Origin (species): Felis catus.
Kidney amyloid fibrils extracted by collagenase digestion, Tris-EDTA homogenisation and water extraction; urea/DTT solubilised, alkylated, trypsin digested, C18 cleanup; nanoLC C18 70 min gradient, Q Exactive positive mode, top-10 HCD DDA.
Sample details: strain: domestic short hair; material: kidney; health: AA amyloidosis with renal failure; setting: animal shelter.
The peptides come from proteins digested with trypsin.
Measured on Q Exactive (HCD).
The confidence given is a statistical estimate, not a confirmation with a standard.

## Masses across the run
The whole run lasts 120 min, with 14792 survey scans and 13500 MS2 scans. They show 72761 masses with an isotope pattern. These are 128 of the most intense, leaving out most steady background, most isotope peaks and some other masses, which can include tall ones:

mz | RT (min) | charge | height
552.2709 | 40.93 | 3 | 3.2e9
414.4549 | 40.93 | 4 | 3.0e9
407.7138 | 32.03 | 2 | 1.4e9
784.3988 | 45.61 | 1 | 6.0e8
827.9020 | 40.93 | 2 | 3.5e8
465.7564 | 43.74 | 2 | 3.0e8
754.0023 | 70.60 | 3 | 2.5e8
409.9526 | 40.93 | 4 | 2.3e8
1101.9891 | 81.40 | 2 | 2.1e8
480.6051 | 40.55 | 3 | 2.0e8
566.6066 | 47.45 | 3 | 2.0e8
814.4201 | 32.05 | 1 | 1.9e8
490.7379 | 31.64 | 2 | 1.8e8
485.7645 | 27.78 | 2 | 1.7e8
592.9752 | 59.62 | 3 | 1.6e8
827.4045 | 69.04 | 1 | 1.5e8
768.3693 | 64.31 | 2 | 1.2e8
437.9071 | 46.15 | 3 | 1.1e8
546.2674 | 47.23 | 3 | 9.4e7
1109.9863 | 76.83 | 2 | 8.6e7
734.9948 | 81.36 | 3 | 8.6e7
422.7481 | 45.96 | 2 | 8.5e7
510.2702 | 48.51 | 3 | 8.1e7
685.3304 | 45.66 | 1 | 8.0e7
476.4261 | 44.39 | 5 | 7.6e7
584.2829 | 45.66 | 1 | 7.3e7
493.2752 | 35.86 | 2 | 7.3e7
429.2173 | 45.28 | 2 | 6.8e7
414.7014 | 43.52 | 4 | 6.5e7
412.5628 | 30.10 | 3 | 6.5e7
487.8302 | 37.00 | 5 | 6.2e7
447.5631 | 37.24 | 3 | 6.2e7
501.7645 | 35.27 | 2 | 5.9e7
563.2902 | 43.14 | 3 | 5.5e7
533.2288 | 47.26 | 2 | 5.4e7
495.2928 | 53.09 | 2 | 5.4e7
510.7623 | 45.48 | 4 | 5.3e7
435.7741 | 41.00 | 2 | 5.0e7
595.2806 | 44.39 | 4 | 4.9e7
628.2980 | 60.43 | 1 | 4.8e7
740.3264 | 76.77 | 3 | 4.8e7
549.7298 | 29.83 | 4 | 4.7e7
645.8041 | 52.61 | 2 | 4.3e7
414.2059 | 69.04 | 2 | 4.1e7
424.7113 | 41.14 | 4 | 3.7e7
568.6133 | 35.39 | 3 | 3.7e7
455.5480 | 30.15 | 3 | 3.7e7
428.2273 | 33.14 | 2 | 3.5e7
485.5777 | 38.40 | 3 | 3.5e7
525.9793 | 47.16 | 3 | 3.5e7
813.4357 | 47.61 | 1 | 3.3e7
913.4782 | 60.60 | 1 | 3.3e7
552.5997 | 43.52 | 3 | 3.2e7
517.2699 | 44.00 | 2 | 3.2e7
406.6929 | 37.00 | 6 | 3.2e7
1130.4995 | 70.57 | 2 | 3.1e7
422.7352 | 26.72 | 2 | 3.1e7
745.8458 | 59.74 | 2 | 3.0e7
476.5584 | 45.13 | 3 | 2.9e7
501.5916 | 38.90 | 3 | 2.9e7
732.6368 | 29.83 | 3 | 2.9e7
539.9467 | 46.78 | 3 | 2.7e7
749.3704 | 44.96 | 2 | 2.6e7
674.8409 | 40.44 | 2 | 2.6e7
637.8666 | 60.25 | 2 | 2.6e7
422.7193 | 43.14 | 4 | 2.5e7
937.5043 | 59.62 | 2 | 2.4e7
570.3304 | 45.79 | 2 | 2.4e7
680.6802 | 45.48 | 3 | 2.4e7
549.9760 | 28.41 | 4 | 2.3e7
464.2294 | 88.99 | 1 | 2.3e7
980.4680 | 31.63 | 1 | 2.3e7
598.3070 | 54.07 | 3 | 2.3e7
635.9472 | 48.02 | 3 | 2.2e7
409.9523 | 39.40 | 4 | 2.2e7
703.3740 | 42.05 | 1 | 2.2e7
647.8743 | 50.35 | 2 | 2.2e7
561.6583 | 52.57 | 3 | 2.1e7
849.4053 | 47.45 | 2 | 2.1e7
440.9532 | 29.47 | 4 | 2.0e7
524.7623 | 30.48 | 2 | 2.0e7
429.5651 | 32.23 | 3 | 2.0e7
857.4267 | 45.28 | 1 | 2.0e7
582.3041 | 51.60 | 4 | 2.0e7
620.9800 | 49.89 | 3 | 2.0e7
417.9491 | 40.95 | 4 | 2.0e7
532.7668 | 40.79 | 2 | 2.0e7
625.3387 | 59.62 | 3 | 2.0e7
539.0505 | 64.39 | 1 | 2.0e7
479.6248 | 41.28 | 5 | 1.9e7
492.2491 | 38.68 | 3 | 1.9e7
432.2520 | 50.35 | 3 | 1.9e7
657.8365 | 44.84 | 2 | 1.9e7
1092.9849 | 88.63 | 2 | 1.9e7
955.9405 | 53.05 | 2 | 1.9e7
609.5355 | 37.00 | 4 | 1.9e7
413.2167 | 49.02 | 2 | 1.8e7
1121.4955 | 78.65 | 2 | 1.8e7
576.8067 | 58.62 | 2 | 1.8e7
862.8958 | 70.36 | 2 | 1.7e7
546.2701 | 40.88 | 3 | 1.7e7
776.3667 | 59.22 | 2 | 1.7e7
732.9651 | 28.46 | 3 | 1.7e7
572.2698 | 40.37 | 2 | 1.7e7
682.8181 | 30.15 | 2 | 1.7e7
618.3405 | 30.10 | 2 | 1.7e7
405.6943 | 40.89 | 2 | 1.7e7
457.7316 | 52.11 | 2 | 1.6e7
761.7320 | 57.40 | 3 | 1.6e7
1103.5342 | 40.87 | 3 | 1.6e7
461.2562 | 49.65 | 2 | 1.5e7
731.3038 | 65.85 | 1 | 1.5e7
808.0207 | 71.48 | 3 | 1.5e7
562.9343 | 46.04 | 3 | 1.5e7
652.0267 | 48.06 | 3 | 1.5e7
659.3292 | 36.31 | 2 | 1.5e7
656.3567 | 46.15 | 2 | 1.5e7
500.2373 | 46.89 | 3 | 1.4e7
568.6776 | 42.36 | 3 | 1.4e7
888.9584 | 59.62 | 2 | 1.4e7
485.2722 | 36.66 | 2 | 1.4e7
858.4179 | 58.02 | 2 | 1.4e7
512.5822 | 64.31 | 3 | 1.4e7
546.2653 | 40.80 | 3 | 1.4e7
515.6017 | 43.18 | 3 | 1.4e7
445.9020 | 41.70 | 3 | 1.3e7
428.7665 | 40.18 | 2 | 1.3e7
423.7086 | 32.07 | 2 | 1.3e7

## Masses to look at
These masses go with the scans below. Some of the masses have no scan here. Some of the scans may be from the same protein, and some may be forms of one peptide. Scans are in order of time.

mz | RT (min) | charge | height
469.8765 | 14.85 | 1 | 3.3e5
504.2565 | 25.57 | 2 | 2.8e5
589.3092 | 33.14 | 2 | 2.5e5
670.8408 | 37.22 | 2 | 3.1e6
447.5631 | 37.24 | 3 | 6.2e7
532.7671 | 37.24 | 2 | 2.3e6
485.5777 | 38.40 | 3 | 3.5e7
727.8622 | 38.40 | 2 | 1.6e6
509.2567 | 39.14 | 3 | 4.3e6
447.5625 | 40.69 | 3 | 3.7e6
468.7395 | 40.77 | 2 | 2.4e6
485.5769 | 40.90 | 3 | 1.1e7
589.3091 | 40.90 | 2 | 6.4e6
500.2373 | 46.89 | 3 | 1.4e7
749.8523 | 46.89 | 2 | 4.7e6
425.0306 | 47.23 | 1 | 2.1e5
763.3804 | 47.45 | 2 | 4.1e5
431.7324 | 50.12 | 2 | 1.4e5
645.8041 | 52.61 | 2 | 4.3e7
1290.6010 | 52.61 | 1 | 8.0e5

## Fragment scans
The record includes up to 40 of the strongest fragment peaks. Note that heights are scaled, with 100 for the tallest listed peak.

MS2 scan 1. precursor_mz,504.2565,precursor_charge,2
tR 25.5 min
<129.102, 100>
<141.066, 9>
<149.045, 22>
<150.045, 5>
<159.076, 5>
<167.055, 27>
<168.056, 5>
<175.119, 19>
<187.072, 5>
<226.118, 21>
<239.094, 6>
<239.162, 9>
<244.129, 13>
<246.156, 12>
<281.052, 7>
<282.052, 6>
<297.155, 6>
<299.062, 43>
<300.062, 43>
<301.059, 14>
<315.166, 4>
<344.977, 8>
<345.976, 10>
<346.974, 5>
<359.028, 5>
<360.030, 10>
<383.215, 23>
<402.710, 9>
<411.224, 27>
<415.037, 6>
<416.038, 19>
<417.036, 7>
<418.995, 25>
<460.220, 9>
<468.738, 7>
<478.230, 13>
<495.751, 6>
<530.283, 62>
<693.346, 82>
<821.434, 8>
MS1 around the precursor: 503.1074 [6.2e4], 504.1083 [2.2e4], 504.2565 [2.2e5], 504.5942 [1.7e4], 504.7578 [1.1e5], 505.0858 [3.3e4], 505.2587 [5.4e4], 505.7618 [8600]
Putative peptide: ADKYFHAR (0.99)
Peaks accounted for: 693.346 [y5]; 530.283 [y4]; 411.224 [y6++]; 383.215 [y3]; 175.119 [y1]; 478.230 [b4]; 244.129 [internal DK]; 246.156 [y2]; 402.710 [y6-NH3++]; 460.220 [b4-H2O]; 821.434 [y6]; 468.738 [y7++]; 297.155 [b3-H2O]; 159.076 [a2]; 187.072 [b2]; 315.166 [b3]

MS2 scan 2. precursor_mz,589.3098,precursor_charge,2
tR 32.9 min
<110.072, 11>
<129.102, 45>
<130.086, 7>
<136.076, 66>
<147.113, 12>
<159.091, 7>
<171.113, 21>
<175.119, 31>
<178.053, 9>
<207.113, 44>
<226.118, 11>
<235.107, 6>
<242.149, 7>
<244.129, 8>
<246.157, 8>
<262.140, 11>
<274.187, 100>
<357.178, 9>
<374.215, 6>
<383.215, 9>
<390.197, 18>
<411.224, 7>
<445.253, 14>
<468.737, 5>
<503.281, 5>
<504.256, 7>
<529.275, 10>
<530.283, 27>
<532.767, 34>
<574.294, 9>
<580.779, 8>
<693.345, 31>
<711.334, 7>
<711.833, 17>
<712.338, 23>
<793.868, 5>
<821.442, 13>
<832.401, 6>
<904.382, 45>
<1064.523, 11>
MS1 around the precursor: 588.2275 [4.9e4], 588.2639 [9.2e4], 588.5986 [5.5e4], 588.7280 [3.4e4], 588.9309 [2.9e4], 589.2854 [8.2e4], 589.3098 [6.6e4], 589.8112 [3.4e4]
Against scan 1, this peptide measures about 170.11 Da heavier. Shared peaks include scan 1's y1, y2, y3, y4, y5, y6, y6++ and y7++. Moved by the same mass: scan 1's b2 to 357.178 (b4 here).
Putative peptide: IGADKYFHAR (0.99)
Peaks accounted for: 136.076 [Imm-Y]; 532.767 [y9++]; 693.345 [y5]; 175.119 [y1]; 530.283 [y4]; 171.113 [b2]; 821.442 [y6]; 110.072 [Imm-H]; 1064.523 [y9]; 383.215 [y3]; 357.178 [b4]; 246.157 [y2]; 244.129 [internal DK]; 242.149 [b3]; 411.224 [y6++]; 504.256 [y8++]; 468.737 [y7++]

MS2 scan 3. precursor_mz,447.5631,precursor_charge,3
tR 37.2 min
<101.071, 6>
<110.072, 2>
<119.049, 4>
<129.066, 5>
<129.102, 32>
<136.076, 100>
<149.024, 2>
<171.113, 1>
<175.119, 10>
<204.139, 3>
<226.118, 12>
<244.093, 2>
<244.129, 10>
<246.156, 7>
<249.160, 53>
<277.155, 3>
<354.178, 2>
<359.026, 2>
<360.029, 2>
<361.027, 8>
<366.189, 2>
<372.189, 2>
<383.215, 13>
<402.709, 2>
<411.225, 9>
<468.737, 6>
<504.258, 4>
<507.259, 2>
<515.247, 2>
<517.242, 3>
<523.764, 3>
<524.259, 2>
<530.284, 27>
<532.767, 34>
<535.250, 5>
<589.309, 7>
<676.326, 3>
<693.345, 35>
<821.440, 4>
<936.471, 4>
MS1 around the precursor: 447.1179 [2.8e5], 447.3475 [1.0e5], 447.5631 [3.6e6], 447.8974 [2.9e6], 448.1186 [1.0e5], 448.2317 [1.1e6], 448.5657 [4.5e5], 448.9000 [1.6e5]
Compared with scan 2, the neutral mass is about 163.06 Da heavier. The peaks in common include scan 2's y3, y4, y5, y6, y6++, y7++, y8++ and y9++.
Putative peptide: YIGADKYFHAR (0.99)
Peaks accounted for: 136.076 [Imm-Y]; 249.160 [a2]; 693.345 [y5]; 532.767 [y9++]; 530.284 [y4]; 383.215 [y3]; 244.129 [internal DK]; 175.119 [y1]; 411.225 [y6++]; 246.156 [y2]; 589.309 [y10++]; 468.737 [y7++]; 101.071 [internal GA-CO]; 129.066 [internal GA]; 504.258 [y8++]; 821.440 [y6]; 936.471 [y7]; 277.155 [b2]; 523.764 [y9-H2O++]; 676.326 [y5-NH3]; 524.259 [y9-NH3++]; 402.709 [y6-NH3++]; 366.189 [y3-NH3]; 372.189 [internal GADK]; 110.072 [Imm-H]; 244.093 [internal GAD]; 171.113 [internal IG]

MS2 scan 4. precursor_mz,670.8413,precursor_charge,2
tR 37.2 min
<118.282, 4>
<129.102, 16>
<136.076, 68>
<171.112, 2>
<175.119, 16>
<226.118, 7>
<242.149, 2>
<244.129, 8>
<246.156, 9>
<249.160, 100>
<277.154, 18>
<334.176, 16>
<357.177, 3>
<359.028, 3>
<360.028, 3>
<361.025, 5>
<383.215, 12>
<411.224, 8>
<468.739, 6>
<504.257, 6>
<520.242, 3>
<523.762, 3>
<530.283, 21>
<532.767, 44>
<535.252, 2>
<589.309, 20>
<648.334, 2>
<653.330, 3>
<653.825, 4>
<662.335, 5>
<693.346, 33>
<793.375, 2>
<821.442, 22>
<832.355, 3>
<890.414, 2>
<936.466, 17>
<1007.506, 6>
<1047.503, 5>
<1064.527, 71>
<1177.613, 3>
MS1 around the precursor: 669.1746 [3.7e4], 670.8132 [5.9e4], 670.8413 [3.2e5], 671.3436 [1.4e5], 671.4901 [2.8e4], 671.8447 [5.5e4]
Same neutral mass as scan 3, in a different charge state and at about the same time. The peaks in common include scan 3's y5, y6, y6++, y7, y7++, y8++, y9++ and y10++.
Putative peptide: YIGADKYFHAR (0.99)
Peaks accounted for: 249.160 [a2]; 1064.527 [y9]; 136.076 [Imm-Y]; 532.767 [y9++]; 693.346 [y5]; 821.442 [y6]; 530.283 [y4]; 589.309 [y10++]; 277.154 [b2]; 936.466 [y7]; 334.176 [b3]; 175.119 [y1]; 383.215 [y3]; 246.156 [y2]; 244.129 [internal DK]; 411.224 [y6++]; 468.739 [y7++]; 1007.506 [y8]; 504.257 [y8++]; 1047.503 [y9-NH3]; 357.177 [internal IGAD]; 523.762 [y9-H2O++]; 1177.613 [y10]; 520.242 [b5]; 648.334 [b6]; 171.112 [internal IG]; 242.149 [internal IGA]

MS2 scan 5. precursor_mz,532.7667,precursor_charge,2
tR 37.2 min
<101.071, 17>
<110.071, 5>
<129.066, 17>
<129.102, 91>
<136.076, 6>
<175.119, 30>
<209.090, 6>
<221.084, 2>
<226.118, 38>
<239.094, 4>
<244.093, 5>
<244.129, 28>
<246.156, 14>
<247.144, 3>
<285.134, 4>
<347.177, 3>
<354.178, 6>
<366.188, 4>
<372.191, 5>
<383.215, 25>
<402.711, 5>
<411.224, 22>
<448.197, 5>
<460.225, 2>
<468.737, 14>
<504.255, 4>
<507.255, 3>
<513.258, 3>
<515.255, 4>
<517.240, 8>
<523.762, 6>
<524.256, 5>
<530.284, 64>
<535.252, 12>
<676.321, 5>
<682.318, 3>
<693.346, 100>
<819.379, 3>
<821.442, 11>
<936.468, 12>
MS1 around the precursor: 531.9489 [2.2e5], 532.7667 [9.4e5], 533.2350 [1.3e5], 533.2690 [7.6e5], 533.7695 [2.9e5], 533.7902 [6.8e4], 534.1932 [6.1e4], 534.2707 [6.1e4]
Relative to scan 1, this peptide measures about 57.02 Da heavier. The peaks in common include that scan's y1, y2, y3, y4, y5, y6, y6++ and y7++. Moved by the same mass: that scan's b2 to 244.093 (b3 here), b3 to 372.191 (b4 here), b4 to 535.252 (b5 here).
Putative peptide: GADKYFHAR (0.99)
Peaks accounted for: 693.346 [y5]; 530.284 [y4]; 175.119 [y1]; 244.129 [internal DK]; 383.215 [y3]; 411.224 [y6++]; 101.071 [a2]; 129.066 [b2]; 468.737 [y7++]; 246.156 [y2]; 936.468 [y7]; 535.252 [b5]; 821.442 [y6]; 517.240 [b5-H2O]; 523.762 [p-H2O++]; 354.178 [b4-H2O]; 136.076 [Imm-Y]; 676.321 [y5-NH3]; 244.093 [b3]; 524.256 [p-NH3++]; 372.191 [b4]; 110.071 [Imm-H]; 402.711 [y6-NH3++]; 448.197 [internal YFH]; 504.255 [y8++]; 366.188 [y3-NH3]; 285.134 [internal FH]; 507.255 [a5]; 513.258 [y4-NH3]; 682.318 [b6]; 347.177 [y5++]; 819.379 [b7]; 460.225 [y7-NH3++]

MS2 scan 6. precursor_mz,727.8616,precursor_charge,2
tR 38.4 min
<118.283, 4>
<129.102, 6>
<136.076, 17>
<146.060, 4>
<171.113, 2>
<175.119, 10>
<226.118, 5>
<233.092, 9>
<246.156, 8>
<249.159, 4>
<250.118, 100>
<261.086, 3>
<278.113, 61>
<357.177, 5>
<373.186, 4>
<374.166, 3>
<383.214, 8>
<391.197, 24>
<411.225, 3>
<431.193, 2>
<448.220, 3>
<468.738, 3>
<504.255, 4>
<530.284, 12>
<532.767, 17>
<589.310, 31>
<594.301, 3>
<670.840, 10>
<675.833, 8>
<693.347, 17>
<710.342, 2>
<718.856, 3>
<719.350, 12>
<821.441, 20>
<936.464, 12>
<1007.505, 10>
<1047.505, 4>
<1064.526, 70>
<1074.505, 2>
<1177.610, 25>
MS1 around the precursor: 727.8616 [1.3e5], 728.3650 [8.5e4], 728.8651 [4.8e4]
Relative to scan 4, the neutral mass is about 114.04 Da heavier. Recurring here: that scan's y7, y7++, y8, y8++, y9, y9++, y10 and y10++. Moved by the same mass: that scan's b2 to 391.197 (b3 here), b3 to 448.220 (b4 here).
Putative peptide: NYIGADKYFHAR (0.99)
Peaks accounted for: 250.118 [a2]; 1064.526 [y9]; 278.113 [b2]; 589.310 [y10++]; 1177.610 [y10]; 391.197 [b3]; 821.441 [y6]; 532.767 [y9++]; 136.076 [Imm-Y]; 693.347 [y5]; 719.350 [p-NH3++]; 936.464 [y7]; 530.284 [y4]; 175.119 [y1]; 670.840 [y11++]; 1007.505 [y8]; 246.156 [y2]; 383.214 [y3]; 357.177 [internal IGAD]; 1047.505 [y9-NH3]; 373.186 [b3-H2O]; 504.255 [y8++]; 261.086 [b2-NH3]; 718.856 [p-H2O++]; 374.166 [b3-NH3]; 411.225 [y6++]; 468.738 [y7++]; 448.220 [b4]; 431.193 [b4-NH3]; 171.113 [internal IG]

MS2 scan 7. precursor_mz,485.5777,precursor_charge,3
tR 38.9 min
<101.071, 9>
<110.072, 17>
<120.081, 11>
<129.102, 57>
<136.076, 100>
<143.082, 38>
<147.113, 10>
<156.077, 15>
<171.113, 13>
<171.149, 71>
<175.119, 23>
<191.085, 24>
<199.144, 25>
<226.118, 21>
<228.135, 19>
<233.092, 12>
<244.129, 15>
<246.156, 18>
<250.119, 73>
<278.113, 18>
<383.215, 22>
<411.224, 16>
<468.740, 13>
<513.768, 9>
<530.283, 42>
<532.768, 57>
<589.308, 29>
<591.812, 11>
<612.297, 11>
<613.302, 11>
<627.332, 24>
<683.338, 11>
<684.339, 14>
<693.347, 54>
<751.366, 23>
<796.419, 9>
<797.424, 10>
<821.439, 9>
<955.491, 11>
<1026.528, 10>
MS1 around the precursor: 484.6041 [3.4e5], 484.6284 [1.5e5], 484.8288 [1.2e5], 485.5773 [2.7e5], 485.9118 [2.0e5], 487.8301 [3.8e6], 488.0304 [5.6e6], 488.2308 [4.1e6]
The same neutral mass as scan 6, in a different charge state. Recurring here: that scan's y3, y4, y5, y6, y6++, y7++, y9++ and y10++.
Putative peptide: NYIGADKYFHAR (0.99)
Peaks accounted for: 136.076 [Imm-Y]; 250.119 [a2]; 532.768 [y9++]; 693.347 [y5]; 530.283 [y4]; 589.308 [y10++]; 175.119 [y1]; 383.215 [y3]; 246.156 [y2]; 278.113 [b2]; 110.072 [Imm-H]; 411.224 [y6++]; 244.129 [internal DK]; 468.740 [y7++]; 171.113 [internal IG]; 120.081 [Imm-F]; 821.439 [y6]

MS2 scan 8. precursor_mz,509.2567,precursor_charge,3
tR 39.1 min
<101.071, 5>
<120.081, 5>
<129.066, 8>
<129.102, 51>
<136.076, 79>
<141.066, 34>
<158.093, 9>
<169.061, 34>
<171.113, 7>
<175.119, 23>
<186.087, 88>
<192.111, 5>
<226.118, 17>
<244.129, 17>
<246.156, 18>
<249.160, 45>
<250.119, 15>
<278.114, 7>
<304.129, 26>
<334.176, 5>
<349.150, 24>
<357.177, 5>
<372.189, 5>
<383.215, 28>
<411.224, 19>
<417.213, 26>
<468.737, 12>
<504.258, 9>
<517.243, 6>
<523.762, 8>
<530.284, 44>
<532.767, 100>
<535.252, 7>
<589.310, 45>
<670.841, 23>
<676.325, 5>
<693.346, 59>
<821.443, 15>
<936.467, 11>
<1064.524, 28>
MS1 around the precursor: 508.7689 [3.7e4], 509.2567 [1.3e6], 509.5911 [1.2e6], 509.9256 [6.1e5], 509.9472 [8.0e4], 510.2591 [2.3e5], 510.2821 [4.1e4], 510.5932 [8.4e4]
Compared with scan 7, the neutral mass is about 71.04 Da heavier. The peaks in common include that scan's y3, y4, y5, y6, y6++, y7++, y9++ and y10++. Shifted by that mass: that scan's b2 to 349.150 (b3 here).
Putative peptide: ANYIGADKYFHAR (0.99)
Peaks accounted for: 532.767 [y9++]; 186.087 [b2]; 136.076 [Imm-Y]; 693.346 [y5]; 589.310 [y10++]; 530.284 [y4]; 169.061 [b2-NH3]; 383.215 [y3]; 1064.524 [y9]; 417.213 [b8++]; 349.150 [b3]; 175.119 [y1]; 670.841 [y11++]; 411.224 [y6++]; 246.156 [y2]; 244.129 [internal DK]; 250.119 [internal NY-CO]; 821.443 [y6]; 468.737 [y7++]; 936.467 [y7]; 158.093 [a2]; 504.258 [y8++]; 523.762 [y9-H2O++]; 129.066 [internal GA]; 278.114 [internal NY]; 171.113 [internal IG]; 334.176 [internal YIG]; 372.189 [internal GADK]; 357.177 [internal IGAD]; 120.081 [Imm-F]; 192.111 [y3++]; 101.071 [internal GA-CO]; 676.325 [b12++]

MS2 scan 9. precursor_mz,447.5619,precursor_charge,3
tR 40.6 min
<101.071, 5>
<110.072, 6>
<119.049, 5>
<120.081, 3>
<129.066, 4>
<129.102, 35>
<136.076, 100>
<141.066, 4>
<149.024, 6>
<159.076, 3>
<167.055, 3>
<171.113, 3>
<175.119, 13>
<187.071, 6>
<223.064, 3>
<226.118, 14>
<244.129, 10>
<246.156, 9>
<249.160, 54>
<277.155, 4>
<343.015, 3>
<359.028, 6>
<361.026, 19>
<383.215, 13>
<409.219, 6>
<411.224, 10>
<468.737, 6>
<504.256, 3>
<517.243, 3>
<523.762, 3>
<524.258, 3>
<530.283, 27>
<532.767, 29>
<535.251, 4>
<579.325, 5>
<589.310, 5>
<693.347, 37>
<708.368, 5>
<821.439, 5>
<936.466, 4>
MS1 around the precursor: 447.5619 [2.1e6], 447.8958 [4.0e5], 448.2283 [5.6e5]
Same precursor as scan 3, but 3 min later. Shared peaks include that scan's y5, y6, y6++, y7, y7++, y8++, y9++ and y10++.
Putative peptide: YIGADKYFHAR (0.99)
Peaks accounted for: 136.076 [Imm-Y]; 249.160 [a2]; 693.347 [y5]; 532.767 [y9++]; 530.283 [y4]; 383.215 [y3]; 175.119 [y1]; 411.224 [y6++]; 244.129 [internal DK]; 246.156 [y2]; 468.737 [y7++]; 110.072 [Imm-H]; 187.071 [internal AD]; 589.310 [y10++]; 101.071 [internal GA-CO]; 821.439 [y6]; 936.466 [y7]; 129.066 [internal GA]; 277.155 [b2]; 120.081 [Imm-F]; 159.076 [internal AD-CO]; 171.113 [internal IG]; 524.258 [y9-NH3++]; 504.256 [y8++]; 523.762 [y9-H2O++]

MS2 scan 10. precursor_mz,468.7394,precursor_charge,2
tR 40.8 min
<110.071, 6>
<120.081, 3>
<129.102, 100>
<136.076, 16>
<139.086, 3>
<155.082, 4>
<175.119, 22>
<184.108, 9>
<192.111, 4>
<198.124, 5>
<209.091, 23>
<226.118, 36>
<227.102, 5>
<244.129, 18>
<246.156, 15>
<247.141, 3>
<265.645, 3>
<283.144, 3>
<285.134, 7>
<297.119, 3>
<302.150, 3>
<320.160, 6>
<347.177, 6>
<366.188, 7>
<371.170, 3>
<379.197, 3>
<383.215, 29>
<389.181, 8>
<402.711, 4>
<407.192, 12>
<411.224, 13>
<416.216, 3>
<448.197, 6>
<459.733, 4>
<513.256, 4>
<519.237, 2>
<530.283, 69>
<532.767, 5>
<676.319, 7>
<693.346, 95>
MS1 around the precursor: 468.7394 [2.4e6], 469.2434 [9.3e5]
Relative to scan 1, the neutral mass is about 71.03 Da lighter. Recurring here: that scan's y1, y2, y3, y4, y5 and y6++. Moved by the same mass: scan 1's b3 to 244.129 (b2 here), b4 to 407.192 (b3 here).
Putative peptide: DKYFHAR (0.99)
Peaks accounted for: 693.346 [y5]; 530.283 [y4]; 226.118 [b2-H2O]; 383.215 [y3]; 175.119 [y1]; 244.129 [b2]; 136.076 [Imm-Y]; 246.156 [y2]; 411.224 [y6++]; 407.192 [b3]; 389.181 [b3-H2O]; 285.134 [internal FH]; 676.319 [y5-NH3]; 366.188 [y3-NH3]; 347.177 [y5++]; 448.197 [internal YFH]; 110.071 [Imm-H]; 227.102 [b2-NH3]; 402.711 [y6-NH3++]; 513.256 [y4-NH3]; 459.733 [p-H2O++]; 120.081 [Imm-F]; 379.197 [a3]; 265.645 [y4++]; 519.237 [internal YFHA]

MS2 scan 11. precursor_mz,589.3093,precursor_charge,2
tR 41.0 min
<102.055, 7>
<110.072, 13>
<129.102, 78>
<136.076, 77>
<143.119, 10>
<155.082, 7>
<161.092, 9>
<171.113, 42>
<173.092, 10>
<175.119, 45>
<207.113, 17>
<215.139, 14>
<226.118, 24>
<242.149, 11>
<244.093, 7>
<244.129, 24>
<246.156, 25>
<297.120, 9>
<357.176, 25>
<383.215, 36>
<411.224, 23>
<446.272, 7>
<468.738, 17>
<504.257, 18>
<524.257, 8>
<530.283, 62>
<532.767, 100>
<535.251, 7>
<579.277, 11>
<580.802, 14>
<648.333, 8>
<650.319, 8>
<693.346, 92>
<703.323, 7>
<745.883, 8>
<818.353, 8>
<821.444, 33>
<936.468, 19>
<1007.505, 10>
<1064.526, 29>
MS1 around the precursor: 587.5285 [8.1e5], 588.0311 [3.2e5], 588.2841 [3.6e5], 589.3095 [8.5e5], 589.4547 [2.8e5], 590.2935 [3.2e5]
The same precursor as scan 2, but 8 min later. The peaks in common include scan 2's y4, y5, y6, y6++, y7++, y8++, y9 and y9++.
Putative peptide: IGADKYFHAR (0.99)
Peaks accounted for: 532.767 [y9++]; 693.346 [y5]; 136.076 [Imm-Y]; 530.283 [y4]; 175.119 [y1]; 171.113 [b2]; 383.215 [y3]; 821.444 [y6]; 1064.526 [y9]; 246.156 [y2]; 357.176 [b4]; 244.129 [internal DK]; 411.224 [y6++]; 936.468 [y7]; 504.257 [y8++]; 468.738 [y7++]; 110.072 [Imm-H]; 242.149 [b3]; 1007.505 [y8]; 143.119 [a2]; 524.257 [y9-NH3++]; 648.333 [b6]; 244.093 [internal GAD]

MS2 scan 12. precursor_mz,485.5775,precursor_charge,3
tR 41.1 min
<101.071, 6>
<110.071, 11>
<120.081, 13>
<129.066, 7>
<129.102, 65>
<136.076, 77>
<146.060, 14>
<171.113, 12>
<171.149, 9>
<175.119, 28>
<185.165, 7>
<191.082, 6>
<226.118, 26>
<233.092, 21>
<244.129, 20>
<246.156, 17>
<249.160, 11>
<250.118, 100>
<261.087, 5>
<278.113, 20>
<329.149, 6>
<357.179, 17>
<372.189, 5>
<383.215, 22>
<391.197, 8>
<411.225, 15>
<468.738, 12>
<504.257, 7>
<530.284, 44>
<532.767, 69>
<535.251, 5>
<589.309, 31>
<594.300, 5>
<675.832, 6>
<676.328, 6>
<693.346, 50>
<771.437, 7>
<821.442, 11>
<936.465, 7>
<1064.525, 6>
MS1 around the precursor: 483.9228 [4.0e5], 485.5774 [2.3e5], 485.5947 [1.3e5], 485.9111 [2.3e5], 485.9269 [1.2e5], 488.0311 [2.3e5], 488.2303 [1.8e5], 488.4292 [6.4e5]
The same precursor as scan 7, but 2 min later. Recurring here: that scan's y3, y4, y5, y6, y6++, y7++, y9++ and y10++.
Putative peptide: NYIGADKYFHAR (0.99)
Peaks accounted for: 250.118 [a2]; 136.076 [Imm-Y]; 532.767 [y9++]; 693.346 [y5]; 530.284 [y4]; 589.309 [y10++]; 175.119 [y1]; 383.215 [y3]; 278.113 [b2]; 244.129 [internal DK]; 246.156 [y2]; 357.179 [internal IGAD]; 411.225 [y6++]; 120.081 [Imm-F]; 171.113 [internal IG]; 468.738 [y7++]; 110.071 [Imm-H]; 821.442 [y6]; 391.197 [b3]; 504.257 [y8++]; 936.465 [y7]; 129.066 [internal GA]; 101.071 [internal GA-CO]; 1064.525 [y9]; 372.189 [internal GADK]; 261.087 [b2-NH3]

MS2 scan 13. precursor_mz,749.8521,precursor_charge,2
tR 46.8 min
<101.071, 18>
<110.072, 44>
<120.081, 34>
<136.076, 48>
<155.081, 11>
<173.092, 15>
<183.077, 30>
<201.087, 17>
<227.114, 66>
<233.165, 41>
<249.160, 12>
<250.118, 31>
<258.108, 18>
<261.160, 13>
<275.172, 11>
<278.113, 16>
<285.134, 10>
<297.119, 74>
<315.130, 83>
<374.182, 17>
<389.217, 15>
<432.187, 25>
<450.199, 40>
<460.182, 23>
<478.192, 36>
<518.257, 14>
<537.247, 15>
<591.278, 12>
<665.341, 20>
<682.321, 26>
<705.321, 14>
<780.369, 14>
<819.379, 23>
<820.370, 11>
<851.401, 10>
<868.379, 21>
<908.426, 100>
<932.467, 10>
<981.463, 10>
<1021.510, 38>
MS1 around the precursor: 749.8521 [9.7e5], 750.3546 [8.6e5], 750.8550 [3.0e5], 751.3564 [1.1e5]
Putative peptide: EANYIGADKYFHA (0.99)
Peaks accounted for: 908.426 [y8]; 315.130 [b3]; 297.119 [b3-H2O]; 227.114 [y2]; 136.076 [Imm-Y]; 110.072 [Imm-H]; 450.199 [a4]; 1021.510 [y9]; 478.192 [b4]; 120.081 [Imm-F]; 250.118 [internal NY-CO]; 183.077 [b2-H2O]; 460.182 [b4-H2O]; 665.341 [y5]; 374.182 [y3]; 201.087 [b2]; 278.113 [internal NY]; 173.092 [a2]; 537.247 [y4]; 705.321 [b12++]; 780.369 [y6]; 591.278 [b5]; 851.401 [y7]; 285.134 [internal FH]

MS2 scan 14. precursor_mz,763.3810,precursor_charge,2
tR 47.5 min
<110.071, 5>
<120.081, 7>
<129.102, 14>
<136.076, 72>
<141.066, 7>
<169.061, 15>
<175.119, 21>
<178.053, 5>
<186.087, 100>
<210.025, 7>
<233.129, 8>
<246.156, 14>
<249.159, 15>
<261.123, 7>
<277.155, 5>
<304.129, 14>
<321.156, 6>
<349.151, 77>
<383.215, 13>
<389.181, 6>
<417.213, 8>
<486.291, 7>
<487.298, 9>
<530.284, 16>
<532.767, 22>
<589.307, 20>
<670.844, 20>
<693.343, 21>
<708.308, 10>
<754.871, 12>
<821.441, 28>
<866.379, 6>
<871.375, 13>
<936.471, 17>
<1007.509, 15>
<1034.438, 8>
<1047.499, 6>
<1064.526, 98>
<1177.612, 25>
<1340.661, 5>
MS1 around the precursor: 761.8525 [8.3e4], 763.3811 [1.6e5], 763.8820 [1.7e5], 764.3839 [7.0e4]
The same neutral mass as scan 8, in a different charge state, but 8 min later. The peaks in common include that scan's y4, y5, y6, y7, y9, y9++, y10++ and y11++.
Putative peptide: ANYIGADKYFHAR (0.99)
Peaks accounted for: 186.087 [b2]; 1064.526 [y9]; 349.151 [b3]; 136.076 [Imm-Y]; 821.441 [y6]; 1177.612 [y10]; 532.767 [y9++]; 175.119 [y1]; 693.343 [y5]; 670.844 [y11++]; 589.307 [y10++]; 936.471 [y7]; 530.284 [y4]; 249.159 [internal YI-CO]; 169.061 [b2-NH3]; 1007.509 [y8]; 246.156 [y2]; 383.215 [y3]; 754.871 [p-NH3++]; 417.213 [b8++]; 120.081 [Imm-F]; 321.156 [a3]; 1047.499 [y9-NH3]; 277.155 [internal YI]; 1340.661 [y11]; 110.071 [Imm-H]

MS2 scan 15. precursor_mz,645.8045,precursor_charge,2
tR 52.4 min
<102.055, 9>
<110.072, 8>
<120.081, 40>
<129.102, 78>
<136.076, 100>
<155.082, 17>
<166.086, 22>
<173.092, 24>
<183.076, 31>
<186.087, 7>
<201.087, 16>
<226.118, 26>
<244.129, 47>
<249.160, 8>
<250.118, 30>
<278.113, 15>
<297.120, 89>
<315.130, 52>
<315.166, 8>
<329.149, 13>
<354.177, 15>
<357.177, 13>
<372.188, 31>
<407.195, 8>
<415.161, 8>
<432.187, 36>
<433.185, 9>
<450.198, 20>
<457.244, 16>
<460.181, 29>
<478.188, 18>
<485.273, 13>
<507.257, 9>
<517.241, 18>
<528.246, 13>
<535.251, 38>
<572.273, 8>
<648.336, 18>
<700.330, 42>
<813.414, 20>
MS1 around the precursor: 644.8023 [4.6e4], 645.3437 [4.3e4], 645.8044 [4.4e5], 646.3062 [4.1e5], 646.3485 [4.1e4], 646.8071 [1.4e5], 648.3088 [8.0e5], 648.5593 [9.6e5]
Compared with scan 13, this peptide measures about 208.10 Da lighter. The peaks in common include that scan's b2, b3 and b4. Moved by the same mass: scan 13's y3 to 166.086 (y1 here), y4 to 329.149 (y2 here), y5 to 457.244 (y3 here), y6 to 572.273 (y4 here), y8 to 700.330 (y6 here).
Putative peptide: EANYIGADKYF (0.99)
Peaks accounted for: 136.076 [Imm-Y]; 297.120 [b3-H2O]; 315.130 [b3]; 244.129 [internal DK]; 700.330 [y6]; 120.081 [Imm-F]; 183.076 [b2-H2O]; 372.188 [internal GADK]; 250.118 [internal NY-CO]; 460.181 [b4-H2O]; 173.092 [a2]; 166.086 [y1]; 450.198 [a4]; 813.414 [y7]; 478.188 [b4]; 201.087 [b2]; 457.244 [y3]; 278.113 [internal NY]; 329.149 [y2]; 357.177 [internal IGAD]; 102.055 [a1]; 407.195 [internal DKY]; 572.273 [y4]; 315.166 [internal ADK]; 186.087 [internal AN]

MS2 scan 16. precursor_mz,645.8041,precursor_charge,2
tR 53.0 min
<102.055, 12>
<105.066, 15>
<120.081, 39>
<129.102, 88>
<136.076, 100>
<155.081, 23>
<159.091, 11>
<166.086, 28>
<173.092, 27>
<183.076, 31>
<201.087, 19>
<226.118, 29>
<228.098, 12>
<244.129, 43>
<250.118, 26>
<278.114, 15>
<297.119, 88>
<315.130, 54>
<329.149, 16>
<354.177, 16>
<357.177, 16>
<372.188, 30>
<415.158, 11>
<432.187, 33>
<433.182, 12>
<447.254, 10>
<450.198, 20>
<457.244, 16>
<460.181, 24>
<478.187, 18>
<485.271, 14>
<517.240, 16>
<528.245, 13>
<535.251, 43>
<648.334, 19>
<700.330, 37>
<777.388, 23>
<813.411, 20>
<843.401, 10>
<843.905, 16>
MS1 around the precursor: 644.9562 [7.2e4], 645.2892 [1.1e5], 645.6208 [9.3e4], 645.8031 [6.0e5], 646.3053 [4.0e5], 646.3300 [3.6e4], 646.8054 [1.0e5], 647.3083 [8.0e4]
Same precursor as scan 15. The peaks in common include scan 15's b2, b3, y1, y2, y3, y6 and y7.
Putative peptide: EANYIGADKYF (0.99)
Peaks accounted for: 136.076 [Imm-Y]; 297.119 [b3-H2O]; 315.130 [b3]; 244.129 [internal DK]; 120.081 [Imm-F]; 700.330 [y6]; 183.076 [b2-H2O]; 372.188 [internal GADK]; 166.086 [y1]; 173.092 [a2]; 250.118 [internal NY-CO]; 460.181 [b4-H2O]; 813.411 [y7]; 201.087 [b2]; 357.177 [internal IGAD]; 329.149 [y2]; 457.244 [y3]; 278.114 [internal NY]; 102.055 [a1]

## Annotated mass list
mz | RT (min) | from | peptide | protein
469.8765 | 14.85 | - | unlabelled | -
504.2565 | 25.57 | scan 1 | ADKYFHAR | SAA1
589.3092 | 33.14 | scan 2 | IGADKYFHAR | SAA1
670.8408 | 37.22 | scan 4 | YIGADKYFHAR | SAA1
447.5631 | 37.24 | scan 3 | YIGADKYFHAR | SAA1
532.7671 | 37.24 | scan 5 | GADKYFHAR | SAA1
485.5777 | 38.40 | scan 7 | NYIGADKYFHAR | SAA1
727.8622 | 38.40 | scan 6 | NYIGADKYFHAR | SAA1
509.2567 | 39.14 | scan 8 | ANYIGADKYFHAR | SAA1
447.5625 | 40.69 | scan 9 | YIGADKYFHAR | SAA1
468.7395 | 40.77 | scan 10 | DKYFHAR | SAA1
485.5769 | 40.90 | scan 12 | NYIGADKYFHAR | SAA1
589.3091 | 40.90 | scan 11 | IGADKYFHAR | SAA1
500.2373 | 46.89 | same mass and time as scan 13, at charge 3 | EANYIGADKYFHA | SAA1
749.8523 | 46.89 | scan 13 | EANYIGADKYFHA | SAA1
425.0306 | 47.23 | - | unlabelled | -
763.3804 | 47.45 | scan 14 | ANYIGADKYFHAR | SAA1
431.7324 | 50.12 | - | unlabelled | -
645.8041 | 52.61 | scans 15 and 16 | EANYIGADKYF | SAA1
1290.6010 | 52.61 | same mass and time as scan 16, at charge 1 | EANYIGADKYF | SAA1

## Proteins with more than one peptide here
- Scans 1, 2, 3, 4, 5, 6, 7, 8, 9, 10, 11, 12, 13, 14, 15 and 16: 9 peptides of Serum amyloid A protein (SAA1, P19707). These scans cover residues 43-56 of its 129 residues.